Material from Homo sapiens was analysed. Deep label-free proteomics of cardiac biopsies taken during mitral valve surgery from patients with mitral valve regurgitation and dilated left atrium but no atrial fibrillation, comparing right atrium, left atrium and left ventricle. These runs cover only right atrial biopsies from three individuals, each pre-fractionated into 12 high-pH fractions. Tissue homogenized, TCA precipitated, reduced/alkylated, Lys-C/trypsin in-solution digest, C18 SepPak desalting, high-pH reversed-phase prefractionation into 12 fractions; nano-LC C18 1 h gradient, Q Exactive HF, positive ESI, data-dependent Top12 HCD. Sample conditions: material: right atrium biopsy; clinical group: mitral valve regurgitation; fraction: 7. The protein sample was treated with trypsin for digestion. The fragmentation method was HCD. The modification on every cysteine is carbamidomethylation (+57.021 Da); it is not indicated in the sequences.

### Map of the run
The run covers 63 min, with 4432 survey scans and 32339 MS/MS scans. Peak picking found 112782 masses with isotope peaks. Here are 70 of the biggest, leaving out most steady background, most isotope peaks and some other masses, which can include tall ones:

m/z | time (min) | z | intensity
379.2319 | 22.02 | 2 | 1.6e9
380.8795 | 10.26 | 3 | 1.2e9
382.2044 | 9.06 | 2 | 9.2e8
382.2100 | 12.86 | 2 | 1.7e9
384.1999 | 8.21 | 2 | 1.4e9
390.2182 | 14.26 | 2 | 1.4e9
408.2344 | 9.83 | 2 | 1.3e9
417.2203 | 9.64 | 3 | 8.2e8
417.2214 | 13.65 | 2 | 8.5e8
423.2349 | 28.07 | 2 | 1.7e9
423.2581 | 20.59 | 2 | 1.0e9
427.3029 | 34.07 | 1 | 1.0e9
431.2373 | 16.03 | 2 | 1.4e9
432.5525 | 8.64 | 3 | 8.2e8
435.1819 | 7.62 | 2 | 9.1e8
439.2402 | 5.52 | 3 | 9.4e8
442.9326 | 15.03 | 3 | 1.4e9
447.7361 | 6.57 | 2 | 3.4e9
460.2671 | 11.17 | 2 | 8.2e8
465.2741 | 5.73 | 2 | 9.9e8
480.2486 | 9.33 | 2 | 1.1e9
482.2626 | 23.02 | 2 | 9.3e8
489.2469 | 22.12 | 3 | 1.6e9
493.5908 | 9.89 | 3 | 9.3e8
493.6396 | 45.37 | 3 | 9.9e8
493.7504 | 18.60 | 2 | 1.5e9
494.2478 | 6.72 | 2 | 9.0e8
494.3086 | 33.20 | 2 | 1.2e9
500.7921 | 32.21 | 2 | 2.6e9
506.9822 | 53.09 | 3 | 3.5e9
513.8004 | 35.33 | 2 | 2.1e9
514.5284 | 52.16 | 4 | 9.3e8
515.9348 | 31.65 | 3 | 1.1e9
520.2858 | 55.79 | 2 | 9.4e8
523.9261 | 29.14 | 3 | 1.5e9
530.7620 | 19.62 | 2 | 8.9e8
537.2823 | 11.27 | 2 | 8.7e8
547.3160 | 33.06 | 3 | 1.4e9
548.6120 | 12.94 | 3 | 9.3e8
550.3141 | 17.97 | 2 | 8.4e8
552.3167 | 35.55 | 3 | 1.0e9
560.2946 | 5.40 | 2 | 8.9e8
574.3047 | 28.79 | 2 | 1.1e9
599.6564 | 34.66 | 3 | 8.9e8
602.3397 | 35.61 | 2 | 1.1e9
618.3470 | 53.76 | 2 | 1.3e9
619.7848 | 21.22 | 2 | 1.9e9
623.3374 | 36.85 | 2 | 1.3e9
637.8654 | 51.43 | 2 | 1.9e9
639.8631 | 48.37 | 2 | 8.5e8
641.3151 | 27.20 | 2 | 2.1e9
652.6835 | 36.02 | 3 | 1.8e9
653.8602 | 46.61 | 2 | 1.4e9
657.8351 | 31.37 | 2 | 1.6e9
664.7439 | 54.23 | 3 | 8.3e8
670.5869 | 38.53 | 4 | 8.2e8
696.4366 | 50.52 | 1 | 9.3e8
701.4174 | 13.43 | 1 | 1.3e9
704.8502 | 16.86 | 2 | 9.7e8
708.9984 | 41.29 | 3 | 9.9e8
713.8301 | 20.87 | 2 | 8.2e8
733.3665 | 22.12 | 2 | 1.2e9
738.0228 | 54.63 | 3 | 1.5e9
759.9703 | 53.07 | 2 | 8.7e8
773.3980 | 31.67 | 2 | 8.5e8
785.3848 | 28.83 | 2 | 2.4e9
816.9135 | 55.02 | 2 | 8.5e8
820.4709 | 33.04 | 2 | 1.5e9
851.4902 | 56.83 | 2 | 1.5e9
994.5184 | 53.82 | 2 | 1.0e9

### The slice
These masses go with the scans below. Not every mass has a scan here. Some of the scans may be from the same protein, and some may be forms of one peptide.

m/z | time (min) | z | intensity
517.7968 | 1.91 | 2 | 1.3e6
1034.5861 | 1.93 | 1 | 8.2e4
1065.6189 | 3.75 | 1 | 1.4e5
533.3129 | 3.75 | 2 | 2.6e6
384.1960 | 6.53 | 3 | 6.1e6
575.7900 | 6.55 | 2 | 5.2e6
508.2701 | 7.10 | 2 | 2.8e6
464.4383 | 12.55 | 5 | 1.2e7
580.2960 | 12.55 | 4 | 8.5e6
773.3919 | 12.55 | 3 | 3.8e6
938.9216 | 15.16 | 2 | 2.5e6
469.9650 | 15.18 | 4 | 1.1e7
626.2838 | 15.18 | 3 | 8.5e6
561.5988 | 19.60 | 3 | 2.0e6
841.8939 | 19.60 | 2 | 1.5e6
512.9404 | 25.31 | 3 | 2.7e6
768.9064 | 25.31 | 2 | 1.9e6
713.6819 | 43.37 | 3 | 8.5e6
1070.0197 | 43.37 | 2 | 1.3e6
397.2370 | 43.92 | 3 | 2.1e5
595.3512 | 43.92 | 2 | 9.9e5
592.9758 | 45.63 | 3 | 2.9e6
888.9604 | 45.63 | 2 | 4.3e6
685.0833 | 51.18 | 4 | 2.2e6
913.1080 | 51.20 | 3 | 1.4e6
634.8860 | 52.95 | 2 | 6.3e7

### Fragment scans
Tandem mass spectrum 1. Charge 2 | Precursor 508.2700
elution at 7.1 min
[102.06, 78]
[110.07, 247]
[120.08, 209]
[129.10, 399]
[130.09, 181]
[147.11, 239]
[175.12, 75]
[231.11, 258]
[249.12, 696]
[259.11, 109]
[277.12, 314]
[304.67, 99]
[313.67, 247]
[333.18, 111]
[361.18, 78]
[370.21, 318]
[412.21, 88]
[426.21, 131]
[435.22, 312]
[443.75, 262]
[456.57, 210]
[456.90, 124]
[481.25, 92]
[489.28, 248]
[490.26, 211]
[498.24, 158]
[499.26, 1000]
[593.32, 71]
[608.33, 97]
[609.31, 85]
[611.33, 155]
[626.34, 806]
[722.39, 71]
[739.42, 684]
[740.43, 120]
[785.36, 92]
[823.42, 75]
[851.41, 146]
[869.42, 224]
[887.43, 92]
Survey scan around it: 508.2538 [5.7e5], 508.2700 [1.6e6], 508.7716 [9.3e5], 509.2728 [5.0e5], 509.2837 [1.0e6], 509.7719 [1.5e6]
Best candidate: EFLHRGEK (prob. 99%)
Source protein: Serine protease HTRA2, mitochondrial (HTRA2, O43464)
What each peak is: a1 102.06, H immonium 110.07, F immonium 120.08, y1-H2O 129.10, y1-NH3 130.09, y1 147.11, a2 249.12, b2-H2O 259.11, b2 277.12, y5-H2O²⁺ 304.67, y5²⁺ 313.67, y3 333.18, y6²⁺ 370.21, b7-H2O²⁺ 426.21, b7²⁺ 435.22, y7²⁺ 443.75, y4 489.28, p-H2O²⁺ 499.26, y5-H2O 608.33, y5-NH3 609.31, y5 626.34, y6-NH3 722.39, y6 739.42, b7-H2O 851.41, b7 869.42

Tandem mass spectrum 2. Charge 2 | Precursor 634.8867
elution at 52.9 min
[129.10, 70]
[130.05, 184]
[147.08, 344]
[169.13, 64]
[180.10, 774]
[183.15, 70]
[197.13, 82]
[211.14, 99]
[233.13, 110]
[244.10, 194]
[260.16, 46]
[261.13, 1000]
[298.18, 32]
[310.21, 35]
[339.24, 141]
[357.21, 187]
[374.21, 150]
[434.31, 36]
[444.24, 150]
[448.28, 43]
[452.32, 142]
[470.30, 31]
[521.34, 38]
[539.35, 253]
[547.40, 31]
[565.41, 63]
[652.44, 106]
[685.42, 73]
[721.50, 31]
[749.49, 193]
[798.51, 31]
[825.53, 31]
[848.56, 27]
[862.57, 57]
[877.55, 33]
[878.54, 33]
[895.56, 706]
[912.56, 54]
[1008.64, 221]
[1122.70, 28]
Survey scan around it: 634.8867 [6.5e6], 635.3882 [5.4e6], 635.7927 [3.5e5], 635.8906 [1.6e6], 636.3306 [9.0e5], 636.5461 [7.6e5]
Best candidate: IM[Oxidation]IPLKISPLQ (prob. 99%)
Source protein: Protein NipSnap homolog 1 (NIPSNAP1, Q9BPW8)
What each peak is: y1-NH3 130.05, y1 147.08, internal IP-CO 183.15, b2-CH4SO 197.13, internal IP 211.14, a2 233.13, y2 260.16, b2 261.13, internal ISP 298.18, b3-CH4SO 310.21, internal PLK 339.24, y3 357.21, b3 374.21, y4 444.24, y8²⁺ 448.28, internal IPLK 452.32, internal PLKIS 539.35, y6 685.42, y7 798.51, b7 825.53, b8-CH4SO 848.56, y8-H2O 877.55, y8-NH3 878.54, y8 895.56, b8 912.56, y9 1008.64, b10 1122.70

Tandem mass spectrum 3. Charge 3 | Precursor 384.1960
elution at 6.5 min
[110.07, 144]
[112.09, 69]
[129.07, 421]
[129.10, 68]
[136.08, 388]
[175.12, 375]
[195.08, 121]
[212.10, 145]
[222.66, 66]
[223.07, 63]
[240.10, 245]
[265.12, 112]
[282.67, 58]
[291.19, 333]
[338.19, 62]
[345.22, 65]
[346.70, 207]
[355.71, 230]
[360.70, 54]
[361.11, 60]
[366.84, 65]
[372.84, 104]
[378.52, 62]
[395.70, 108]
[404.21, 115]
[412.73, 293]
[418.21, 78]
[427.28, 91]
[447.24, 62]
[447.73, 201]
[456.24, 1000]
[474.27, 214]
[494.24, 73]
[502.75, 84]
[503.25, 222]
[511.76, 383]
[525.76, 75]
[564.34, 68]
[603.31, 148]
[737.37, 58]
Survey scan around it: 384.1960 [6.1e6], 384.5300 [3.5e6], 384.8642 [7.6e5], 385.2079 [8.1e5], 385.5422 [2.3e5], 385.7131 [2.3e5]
Best candidate: [Gln->pyro-Glu]-QQSNEHLRR (prob. 99%)
Source protein: Alpha-actinin-4 (ACTN4, O43707)
What each peak is: H immonium 110.07, R-NH3 immonium 112.09, y1 175.12, a2 212.10, y3²⁺ 222.66, b2-NH3 223.07, b2 240.10, y4-NH3²⁺ 282.67, y4²⁺ 291.19, y5-H2O²⁺ 346.70, y5²⁺ 355.71, p-NH3³⁺ 378.52, y6-NH3²⁺ 404.21, y6²⁺ 412.73, y3-NH3 427.28, y7-H2O²⁺ 447.24, y7-NH3²⁺ 447.73, y7²⁺ 456.24, y8-NH3²⁺ 511.76, y4-NH3 564.34

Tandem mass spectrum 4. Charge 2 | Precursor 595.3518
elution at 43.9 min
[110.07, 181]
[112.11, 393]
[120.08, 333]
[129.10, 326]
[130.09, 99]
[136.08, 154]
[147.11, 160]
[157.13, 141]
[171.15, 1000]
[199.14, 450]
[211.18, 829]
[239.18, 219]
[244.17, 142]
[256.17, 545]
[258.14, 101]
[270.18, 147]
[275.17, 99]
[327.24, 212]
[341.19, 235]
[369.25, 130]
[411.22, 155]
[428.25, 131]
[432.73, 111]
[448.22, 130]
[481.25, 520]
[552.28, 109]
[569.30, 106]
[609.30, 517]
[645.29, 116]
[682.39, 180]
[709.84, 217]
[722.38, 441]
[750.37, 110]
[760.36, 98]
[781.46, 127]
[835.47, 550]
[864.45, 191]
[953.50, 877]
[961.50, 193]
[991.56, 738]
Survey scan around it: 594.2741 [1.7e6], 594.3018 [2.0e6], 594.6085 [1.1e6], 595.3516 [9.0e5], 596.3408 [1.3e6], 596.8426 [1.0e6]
Best candidate: VVGVLLGSW[Trp->Kynurenin]QK (prob. 90%)
Source protein: 26S proteasome non-ATPase regulatory subunit 7 (PSMD7, P51665)
What each peak is: y1-H2O 129.10, y1-NH3 130.09, y1 147.11, a2 171.15, b2 199.14, b3 256.17, y2-NH3 258.14, internal GVL 270.18, y2 275.17, internal VGVL 369.25, y3-NH3 448.22, y4 552.28, y5 609.30, y6 722.38, y7 835.47, y9 991.56

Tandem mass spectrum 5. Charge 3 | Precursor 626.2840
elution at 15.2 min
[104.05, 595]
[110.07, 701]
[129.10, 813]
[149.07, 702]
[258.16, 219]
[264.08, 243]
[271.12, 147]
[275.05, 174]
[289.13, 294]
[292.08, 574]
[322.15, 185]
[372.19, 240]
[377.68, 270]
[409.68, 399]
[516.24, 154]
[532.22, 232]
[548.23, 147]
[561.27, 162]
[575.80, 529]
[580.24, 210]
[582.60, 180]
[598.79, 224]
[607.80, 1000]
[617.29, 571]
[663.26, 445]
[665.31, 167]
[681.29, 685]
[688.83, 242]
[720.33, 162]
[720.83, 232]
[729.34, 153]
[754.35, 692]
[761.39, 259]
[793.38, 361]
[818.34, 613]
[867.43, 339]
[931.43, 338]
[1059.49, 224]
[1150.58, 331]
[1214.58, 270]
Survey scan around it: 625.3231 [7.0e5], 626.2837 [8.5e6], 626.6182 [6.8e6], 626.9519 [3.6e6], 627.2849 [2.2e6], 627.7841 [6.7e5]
Best candidate: MCKQDPSVLHTEEM[Oxidation]R (prob. 99%)
Source protein: Putative protein FAM10A5 (ST13P5, Q8NFI4) (or a close relative)
What each peak is: M immonium 104.05, H immonium 110.07, y2-CH4SO 258.16, a2 264.08, internal CK 289.13, b2 292.08, y2 322.15, internal KQD 372.19, y6-CH4SO²⁺ 377.68, y6²⁺ 409.68, y4-CH4SO 516.24, internal CKQD 532.22, b4 548.23, y10-CH4SO²⁺ 575.80, y4 580.24, y14³⁺ 582.60, y10²⁺ 607.80, y5-CH4SO 617.29, b5 663.26, y11²⁺ 665.31, y5 681.29, y12-H2O²⁺ 720.33, y12-NH3²⁺ 720.83, y12²⁺ 729.34, y6-CH4SO 754.35, y13-CH4SO²⁺ 761.39, y13²⁺ 793.38, y6 818.34, y7-CH4SO 867.43, y7 931.43, b9 1059.49, y10-CH4SO 1150.58, y10 1214.58

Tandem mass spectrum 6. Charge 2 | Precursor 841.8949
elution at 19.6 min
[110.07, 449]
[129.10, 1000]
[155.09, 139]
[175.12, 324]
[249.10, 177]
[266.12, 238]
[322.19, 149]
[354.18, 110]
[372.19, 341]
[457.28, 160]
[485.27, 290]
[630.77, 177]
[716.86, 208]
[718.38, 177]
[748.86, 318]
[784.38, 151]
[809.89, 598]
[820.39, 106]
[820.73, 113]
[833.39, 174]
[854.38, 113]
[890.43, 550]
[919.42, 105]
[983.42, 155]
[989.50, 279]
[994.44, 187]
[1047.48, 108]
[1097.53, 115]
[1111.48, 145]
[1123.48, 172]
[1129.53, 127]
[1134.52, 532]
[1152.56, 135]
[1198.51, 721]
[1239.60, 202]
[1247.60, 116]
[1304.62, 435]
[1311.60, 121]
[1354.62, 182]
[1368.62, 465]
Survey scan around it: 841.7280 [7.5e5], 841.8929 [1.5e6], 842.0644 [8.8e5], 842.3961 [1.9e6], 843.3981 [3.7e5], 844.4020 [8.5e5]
Best candidate: DAKGISQEQM[Oxidation]QEFR (prob. 99%)
Source protein: Alpha-actinin-4 (ACTN4, O43707)
What each peak is: y1 175.12, y2 322.19, b4-H2O 354.18, b4 372.19, a5 457.28, b5 485.27, y12-CH4SO²⁺ 716.86, y12²⁺ 748.86, y13²⁺ 784.38, p-CH4SO²⁺ 809.89, y6 854.38, y7-CH4SO 919.42, y7 983.42, y8-CH4SO 1047.48, y8 1111.48, y9-CH4SO 1134.52, y9 1198.51, y10-CH4SO 1247.60, y11-CH4SO 1304.62, y10 1311.60, y11 1368.62
Looks chimeric with: HQGVM[Oxidation]VGMGQKDSYVGDEAQSKR [z=3] - b2 266.12, y6 718.38, y8 890.43, y9 989.50, y10 1152.56, y11 1239.60, y12 1354.62

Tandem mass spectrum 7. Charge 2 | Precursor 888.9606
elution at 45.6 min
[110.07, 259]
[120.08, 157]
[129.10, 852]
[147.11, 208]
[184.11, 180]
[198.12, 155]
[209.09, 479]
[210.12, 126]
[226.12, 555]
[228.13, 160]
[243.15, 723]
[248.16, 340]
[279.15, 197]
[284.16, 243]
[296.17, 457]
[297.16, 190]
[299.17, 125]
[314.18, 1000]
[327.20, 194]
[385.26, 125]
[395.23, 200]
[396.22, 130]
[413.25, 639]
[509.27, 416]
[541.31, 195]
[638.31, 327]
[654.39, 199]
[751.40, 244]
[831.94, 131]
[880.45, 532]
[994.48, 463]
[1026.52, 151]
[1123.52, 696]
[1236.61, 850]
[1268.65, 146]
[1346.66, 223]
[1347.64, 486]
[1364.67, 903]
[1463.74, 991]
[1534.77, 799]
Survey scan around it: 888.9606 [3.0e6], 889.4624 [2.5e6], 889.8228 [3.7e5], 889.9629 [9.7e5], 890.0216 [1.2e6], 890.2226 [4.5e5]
Best candidate: NKAVQLENELENFTK (prob. 99%)
Source protein: Mitofusin-1 (MFN1, Q8IWA4)
What each peak is: F immonium 120.08, y1-H2O 129.10, y1 147.11, b2-NH3 226.12, internal VQ 228.13, b2 243.15, y2 248.16, b3-H2O 296.17, b3-NH3 297.16, internal AVQ 299.17, b3 314.18, a4 385.26, y3 395.23, b4-NH3 396.22, b4 413.25, y4 509.27, b5 541.31, y5 638.31, b6 654.39, y6 751.40, y14²⁺ 831.94, y7 880.45, y8 994.48, b9 1026.52, y9 1123.52, y10 1236.61, b11 1268.65, y11-H2O 1346.66, y11-NH3 1347.64, y11 1364.67, y12 1463.74, y13 1534.77

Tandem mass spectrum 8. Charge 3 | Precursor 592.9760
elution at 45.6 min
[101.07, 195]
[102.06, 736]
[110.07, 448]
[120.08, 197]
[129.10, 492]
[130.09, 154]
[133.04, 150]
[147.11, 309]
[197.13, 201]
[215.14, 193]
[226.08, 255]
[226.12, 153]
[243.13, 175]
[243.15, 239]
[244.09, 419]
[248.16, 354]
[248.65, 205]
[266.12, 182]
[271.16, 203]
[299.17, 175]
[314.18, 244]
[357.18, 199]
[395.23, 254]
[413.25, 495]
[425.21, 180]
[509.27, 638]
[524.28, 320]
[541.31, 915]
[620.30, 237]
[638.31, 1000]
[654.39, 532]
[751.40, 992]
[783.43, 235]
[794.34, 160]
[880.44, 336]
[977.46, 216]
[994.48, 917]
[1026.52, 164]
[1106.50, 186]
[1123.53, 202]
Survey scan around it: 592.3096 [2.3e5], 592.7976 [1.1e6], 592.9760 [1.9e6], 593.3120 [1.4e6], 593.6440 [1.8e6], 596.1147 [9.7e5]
Same neutral mass as scan 7, in a different charge state and at about the same time. Shared peaks include that scan's y2, y3, y4, y5, y6, y7, y8 and y9.
Best candidate: NKAVQLENELENFTK (prob. 99%)
Source protein: Mitofusin-1 (MFN1, Q8IWA4)
What each peak is: Q immonium 101.07, E immonium 102.06, F immonium 120.08, y1-H2O 129.10, y1-NH3 130.09, y1 147.11, internal LE-CO 215.14, internal EN-H2O 226.08, b2-NH3 226.12, internal LE 243.13, b2 243.15, internal EN 244.09, y2 248.16, b5²⁺ 271.16, internal AVQ 299.17, b3 314.18, internal LEN 357.18, y3 395.23, b4 413.25, y4 509.27, b5-NH3 524.28, b5 541.31, y5-H2O 620.30, y5 638.31, b6 654.39, y6 751.40, b7 783.43, y7 880.44, y8-NH3 977.46, y8 994.48, b9 1026.52, y9-NH3 1106.50, y9 1123.53

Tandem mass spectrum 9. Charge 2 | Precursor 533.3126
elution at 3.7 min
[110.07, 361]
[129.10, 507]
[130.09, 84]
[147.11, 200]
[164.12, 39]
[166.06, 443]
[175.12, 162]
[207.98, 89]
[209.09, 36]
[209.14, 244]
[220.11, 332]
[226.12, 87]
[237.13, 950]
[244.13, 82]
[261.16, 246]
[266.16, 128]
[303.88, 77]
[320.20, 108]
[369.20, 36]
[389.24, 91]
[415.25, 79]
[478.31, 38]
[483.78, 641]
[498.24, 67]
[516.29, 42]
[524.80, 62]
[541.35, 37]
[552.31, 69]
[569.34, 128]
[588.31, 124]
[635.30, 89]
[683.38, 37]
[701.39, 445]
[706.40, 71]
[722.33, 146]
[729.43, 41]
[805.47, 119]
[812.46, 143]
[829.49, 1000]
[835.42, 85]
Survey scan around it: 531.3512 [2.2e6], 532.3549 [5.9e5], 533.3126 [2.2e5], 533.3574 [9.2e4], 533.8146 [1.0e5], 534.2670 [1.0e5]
Best candidate: VHKINNVNK (prob. 99%)
Source protein: Alpha-actinin-4 (ACTN4, O43707)
What each peak is: H immonium 110.07, y1-H2O 129.10, y1-NH3 130.09, y1 147.11, a2 209.14, b2 237.13, y2-NH3 244.13, y2 261.16, internal HK 266.16, y7²⁺ 415.25, b4 478.31, y8²⁺ 483.78, p-NH3²⁺ 524.80, y5 588.31, y6 701.39, b6 706.40, b7 805.47, y7-NH3 812.46, y7 829.49

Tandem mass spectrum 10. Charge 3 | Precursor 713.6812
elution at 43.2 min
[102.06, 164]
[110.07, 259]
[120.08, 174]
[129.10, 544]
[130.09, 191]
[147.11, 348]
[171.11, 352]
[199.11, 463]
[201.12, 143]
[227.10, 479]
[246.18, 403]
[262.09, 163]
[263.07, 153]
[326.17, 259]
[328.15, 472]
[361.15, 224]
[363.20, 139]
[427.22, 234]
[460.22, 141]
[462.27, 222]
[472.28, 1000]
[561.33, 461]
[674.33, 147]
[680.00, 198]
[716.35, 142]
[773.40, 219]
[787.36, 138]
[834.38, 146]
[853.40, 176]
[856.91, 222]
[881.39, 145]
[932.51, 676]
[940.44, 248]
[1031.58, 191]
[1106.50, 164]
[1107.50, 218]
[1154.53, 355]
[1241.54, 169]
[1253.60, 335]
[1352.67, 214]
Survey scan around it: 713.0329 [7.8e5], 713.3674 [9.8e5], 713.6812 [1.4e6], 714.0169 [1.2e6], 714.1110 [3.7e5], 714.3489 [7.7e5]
Best candidate: TPEVTCVVVDVSHEDPEVK (prob. 99%)
Source protein: Immunoglobulin gamma-1 heavy chain (P0DOX5) (or a close relative)
What each peak is: E immonium 102.06, H immonium 110.07, y1-H2O 129.10, y1-NH3 130.09, y1 147.11, a2 171.11, b2 199.11, internal VT 201.12, internal PE 227.10, y2 246.18, internal TC 262.09, internal PEV 326.17, b3 328.15, internal VTC 361.15, b4 427.22, internal VTCV 460.22, y4 472.28, y18³⁺ 680.00, y6 716.35, b7 787.36, b15²⁺ 834.38, y7 853.40, y15²⁺ 856.91, y8 940.44, y10 1154.53, y11 1253.60, y12 1352.67
Looks chimeric with: KTESIDVM[Oxidation]DAVGSNIVVSTR [z=3] - y3 363.20, y4 462.27, y5 561.33, b6 674.33, b7 773.40, y9 932.51, y10 1031.58, b10 1106.50

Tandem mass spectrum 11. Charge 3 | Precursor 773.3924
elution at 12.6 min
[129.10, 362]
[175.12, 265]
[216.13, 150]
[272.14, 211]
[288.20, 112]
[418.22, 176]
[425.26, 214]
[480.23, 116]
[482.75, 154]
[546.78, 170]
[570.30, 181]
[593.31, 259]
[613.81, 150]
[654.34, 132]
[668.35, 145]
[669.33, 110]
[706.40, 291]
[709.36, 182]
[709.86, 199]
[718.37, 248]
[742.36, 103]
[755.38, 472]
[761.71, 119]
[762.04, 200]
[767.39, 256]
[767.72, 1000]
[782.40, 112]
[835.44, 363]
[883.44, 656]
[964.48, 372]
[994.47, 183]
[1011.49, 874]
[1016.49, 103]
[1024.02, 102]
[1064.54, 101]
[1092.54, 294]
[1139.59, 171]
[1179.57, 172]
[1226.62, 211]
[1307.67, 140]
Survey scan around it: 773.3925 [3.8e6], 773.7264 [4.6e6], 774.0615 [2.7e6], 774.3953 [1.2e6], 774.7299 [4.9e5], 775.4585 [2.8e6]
Best candidate: RDHALLEEQSKQQSNEHLR (prob. 99%)
Source protein: Alpha-actinin-4 (ACTN4, O43707)
What each peak is: y1 175.12, internal SK 216.13, b2 272.14, y2 288.20, b7²⁺ 418.22, y3 425.26, b4 480.23, b8²⁺ 482.75, b9²⁺ 546.78, y9²⁺ 570.30, b5 593.31, y10²⁺ 613.81, b11²⁺ 654.34, y5 668.35, y11-NH3²⁺ 669.33, b6 706.40, b12-H2O²⁺ 709.36, b12-NH3²⁺ 709.86, b12²⁺ 718.37, y12²⁺ 742.36, y6 755.38, p-H2O³⁺ 767.39, p-NH3³⁺ 767.72, b13²⁺ 782.40, b7 835.44, y7 883.44, b8 964.48, y8-NH3 994.47, y8 1011.49, y17²⁺ 1024.02, b9 1092.54, y9 1139.59, b10 1179.57, y10 1226.62, b11 1307.67

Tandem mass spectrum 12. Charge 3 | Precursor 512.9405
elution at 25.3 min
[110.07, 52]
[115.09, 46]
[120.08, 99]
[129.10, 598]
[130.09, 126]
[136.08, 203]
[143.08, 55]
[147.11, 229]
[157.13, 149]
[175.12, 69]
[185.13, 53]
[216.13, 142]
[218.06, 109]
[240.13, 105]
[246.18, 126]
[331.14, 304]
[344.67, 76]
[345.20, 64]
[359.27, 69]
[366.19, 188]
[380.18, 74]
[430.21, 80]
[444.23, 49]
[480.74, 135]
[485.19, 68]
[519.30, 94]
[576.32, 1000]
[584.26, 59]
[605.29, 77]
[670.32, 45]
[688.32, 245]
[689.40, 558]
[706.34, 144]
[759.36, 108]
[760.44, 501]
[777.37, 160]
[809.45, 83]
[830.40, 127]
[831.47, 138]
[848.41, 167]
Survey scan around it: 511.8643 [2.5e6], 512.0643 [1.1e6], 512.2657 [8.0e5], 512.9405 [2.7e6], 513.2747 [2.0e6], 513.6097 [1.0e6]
Best candidate: SKSTSGGTAALGCLVK (prob. 99%)
Source protein: Immunoglobulin gamma-1 heavy chain (P0DOX5) (or a close relative)
What each peak is: y1-H2O 129.10, y1-NH3 130.09, b3-H2O²⁺ 143.08, y1 147.11, internal AL-CO 157.13, internal AL 185.13, b2 216.13, internal GC 218.06, y2 246.18, internal LGC 331.14, b8-H2O²⁺ 344.67, y6²⁺ 345.20, y3 359.27, b9-H2O²⁺ 380.18, internal GCLV 430.21, internal LGCL 444.23, y4 519.30, y5 576.32, b7 605.29, b8-H2O 688.32, y6 689.40, b8 706.34, b9-H2O 759.36, y7 760.44, b9 777.37, b10-H2O 830.40, y8 831.47, b10 848.41

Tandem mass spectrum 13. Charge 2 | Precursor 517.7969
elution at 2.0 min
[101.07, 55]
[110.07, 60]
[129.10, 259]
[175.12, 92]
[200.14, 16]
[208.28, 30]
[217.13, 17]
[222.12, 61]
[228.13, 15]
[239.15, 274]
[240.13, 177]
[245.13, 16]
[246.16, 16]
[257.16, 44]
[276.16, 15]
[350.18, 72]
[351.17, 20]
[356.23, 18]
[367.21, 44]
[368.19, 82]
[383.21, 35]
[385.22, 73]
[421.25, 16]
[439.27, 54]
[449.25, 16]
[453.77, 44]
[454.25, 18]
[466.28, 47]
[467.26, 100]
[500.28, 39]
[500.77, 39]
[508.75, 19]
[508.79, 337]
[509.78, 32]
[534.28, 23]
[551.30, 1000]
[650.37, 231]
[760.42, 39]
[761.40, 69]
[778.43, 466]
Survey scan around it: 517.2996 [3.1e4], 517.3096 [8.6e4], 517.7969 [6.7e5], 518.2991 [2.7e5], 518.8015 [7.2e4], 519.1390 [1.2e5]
Best candidate: QKQVPAHAR (prob. 99%)
Source protein: Complement factor B (CFB, P00751)
What each peak is: a1 101.07, H immonium 110.07, y1 175.12, internal QV-CO 200.14, internal QV 228.13, b2-H2O 239.15, b2-NH3 240.13, y2 246.16, b2 257.16, y5²⁺ 276.16, internal KQV 356.23, b3-H2O 367.21, b3-NH3 368.19, y3 383.21, b3 385.22, y8²⁺ 453.77, y4 454.25, b4-H2O 466.28, b4-NH3 467.26, p-H2O²⁺ 508.79, y5-NH3 534.28, y5 551.30, y6 650.37, y7-NH3 761.40, y7 778.43

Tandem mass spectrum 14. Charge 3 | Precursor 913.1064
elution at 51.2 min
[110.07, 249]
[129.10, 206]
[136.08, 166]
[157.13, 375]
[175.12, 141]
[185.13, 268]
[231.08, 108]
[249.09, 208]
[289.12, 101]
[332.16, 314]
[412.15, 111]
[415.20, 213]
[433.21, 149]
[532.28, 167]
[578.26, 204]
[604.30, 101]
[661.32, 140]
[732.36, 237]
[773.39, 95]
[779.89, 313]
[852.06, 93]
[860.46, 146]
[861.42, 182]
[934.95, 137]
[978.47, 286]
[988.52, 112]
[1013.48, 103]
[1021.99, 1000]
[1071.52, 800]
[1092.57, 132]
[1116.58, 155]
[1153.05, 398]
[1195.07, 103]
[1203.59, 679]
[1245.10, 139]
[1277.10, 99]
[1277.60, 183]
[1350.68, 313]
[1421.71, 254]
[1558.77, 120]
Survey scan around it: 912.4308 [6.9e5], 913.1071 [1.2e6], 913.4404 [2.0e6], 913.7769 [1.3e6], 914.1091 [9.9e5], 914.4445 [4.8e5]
Best candidate: AIM[Oxidation]TYVSSFYHAFSGAQKAETAANR (prob. 99%)
Source protein: Alpha-actinin-4 (ACTN4, O43707) (or a close relative)
What each peak is: H immonium 110.07, Y immonium 136.08, a2 157.13, y1 175.12, b2 185.13, internal M[Oxidation]T-H2O 231.08, internal M[Oxidation]T 249.09, b3 332.16, internal M[Oxidation]TY 412.15, b4-H2O 415.20, b4 433.21, y5 532.28, b5-H2O 578.26, y6 661.32, y7 732.36, y15²⁺ 779.89, y8 860.46, y16²⁺ 861.42, y17²⁺ 934.95, y18²⁺ 978.47, y9 988.52, y19-NH3²⁺ 1013.48, y19²⁺ 1021.99, y20²⁺ 1071.52, y11 1116.58, y21²⁺ 1153.05, y22-NH3²⁺ 1195.07, y23-CH4SO²⁺ 1245.10, y23²⁺ 1277.10, y23²⁺ M+1 1277.60, y13 1350.68, y14 1421.71, y15 1558.77

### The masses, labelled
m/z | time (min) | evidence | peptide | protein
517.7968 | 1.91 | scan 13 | QKQVPAHAR | CFB
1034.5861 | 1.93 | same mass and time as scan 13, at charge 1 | QKQVPAHAR | CFB
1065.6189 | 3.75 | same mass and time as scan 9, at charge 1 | VHKINNVNK | ACTN4
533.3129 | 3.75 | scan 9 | VHKINNVNK | ACTN4
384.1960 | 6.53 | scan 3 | [Gln->pyro-Glu]-QQSNEHLRR | ACTN4
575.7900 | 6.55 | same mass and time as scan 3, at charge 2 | [Gln->pyro-Glu]-QQSNEHLRR | ACTN4
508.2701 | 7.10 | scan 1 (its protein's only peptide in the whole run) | EFLHRGEK | HTRA2 (rests on one peptide)
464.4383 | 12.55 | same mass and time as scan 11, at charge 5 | RDHALLEEQSKQQSNEHLR | ACTN4
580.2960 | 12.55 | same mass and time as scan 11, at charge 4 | RDHALLEEQSKQQSNEHLR | ACTN4
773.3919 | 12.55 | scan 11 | RDHALLEEQSKQQSNEHLR | ACTN4
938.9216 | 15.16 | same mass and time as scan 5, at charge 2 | MCKQDPSVLHTEEM[Oxidation]R | ST13P5 (or a close relative)
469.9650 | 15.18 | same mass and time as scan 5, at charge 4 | MCKQDPSVLHTEEM[Oxidation]R | ST13P5 (or a close relative)
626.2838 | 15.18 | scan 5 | MCKQDPSVLHTEEM[Oxidation]R | ST13P5 (or a close relative)
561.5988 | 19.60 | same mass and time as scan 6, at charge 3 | DAKGISQEQM[Oxidation]QEFR | ACTN4
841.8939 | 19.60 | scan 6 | DAKGISQEQM[Oxidation]QEFR | ACTN4
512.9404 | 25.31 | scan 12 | SKSTSGGTAALGCLVK | Immunoglobulin gamma-1 heavy chain (P0DOX5) (or a close relative)
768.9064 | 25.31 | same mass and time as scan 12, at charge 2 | SKSTSGGTAALGCLVK | Immunoglobulin gamma-1 heavy chain (P0DOX5) (or a close relative)
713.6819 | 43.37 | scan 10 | TPEVTCVVVDVSHEDPEVK | Immunoglobulin gamma-1 heavy chain (P0DOX5) (or a close relative)
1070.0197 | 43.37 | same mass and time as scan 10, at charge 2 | TPEVTCVVVDVSHEDPEVK | Immunoglobulin gamma-1 heavy chain (P0DOX5) (or a close relative)
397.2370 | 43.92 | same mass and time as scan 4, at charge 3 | VVGVLLGSW[Trp->Kynurenin]QK | PSMD7
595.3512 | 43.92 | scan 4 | VVGVLLGSW[Trp->Kynurenin]QK | PSMD7
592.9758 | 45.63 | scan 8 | NKAVQLENELENFTK | MFN1
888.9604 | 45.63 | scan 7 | NKAVQLENELENFTK | MFN1
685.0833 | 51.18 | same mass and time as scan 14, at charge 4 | AIM[Oxidation]TYVSSFYHAFSGAQKAETAANR | ACTN4 (or a close relative)
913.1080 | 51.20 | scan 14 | AIM[Oxidation]TYVSSFYHAFSGAQKAETAANR | ACTN4 (or a close relative)
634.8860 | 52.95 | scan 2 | IM[Oxidation]IPLKISPLQ | NIPSNAP1

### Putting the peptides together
- Scans 3, 6, 9, 11 and 14: 5 peptides of Alpha-actinin-4 (ACTN4, O43707). These scans cover residues 106-114, 256-280, 633-652 and 758-771 of its 911 residues. 1 of the peptides could also come from a close relative.
- Scans 10 and 12: 2 peptides of Immunoglobulin gamma-1 heavy chain (P0DOX5). These scans cover residues 134-149 and 258-276 of its 449 residues. Each could also come from a close relative.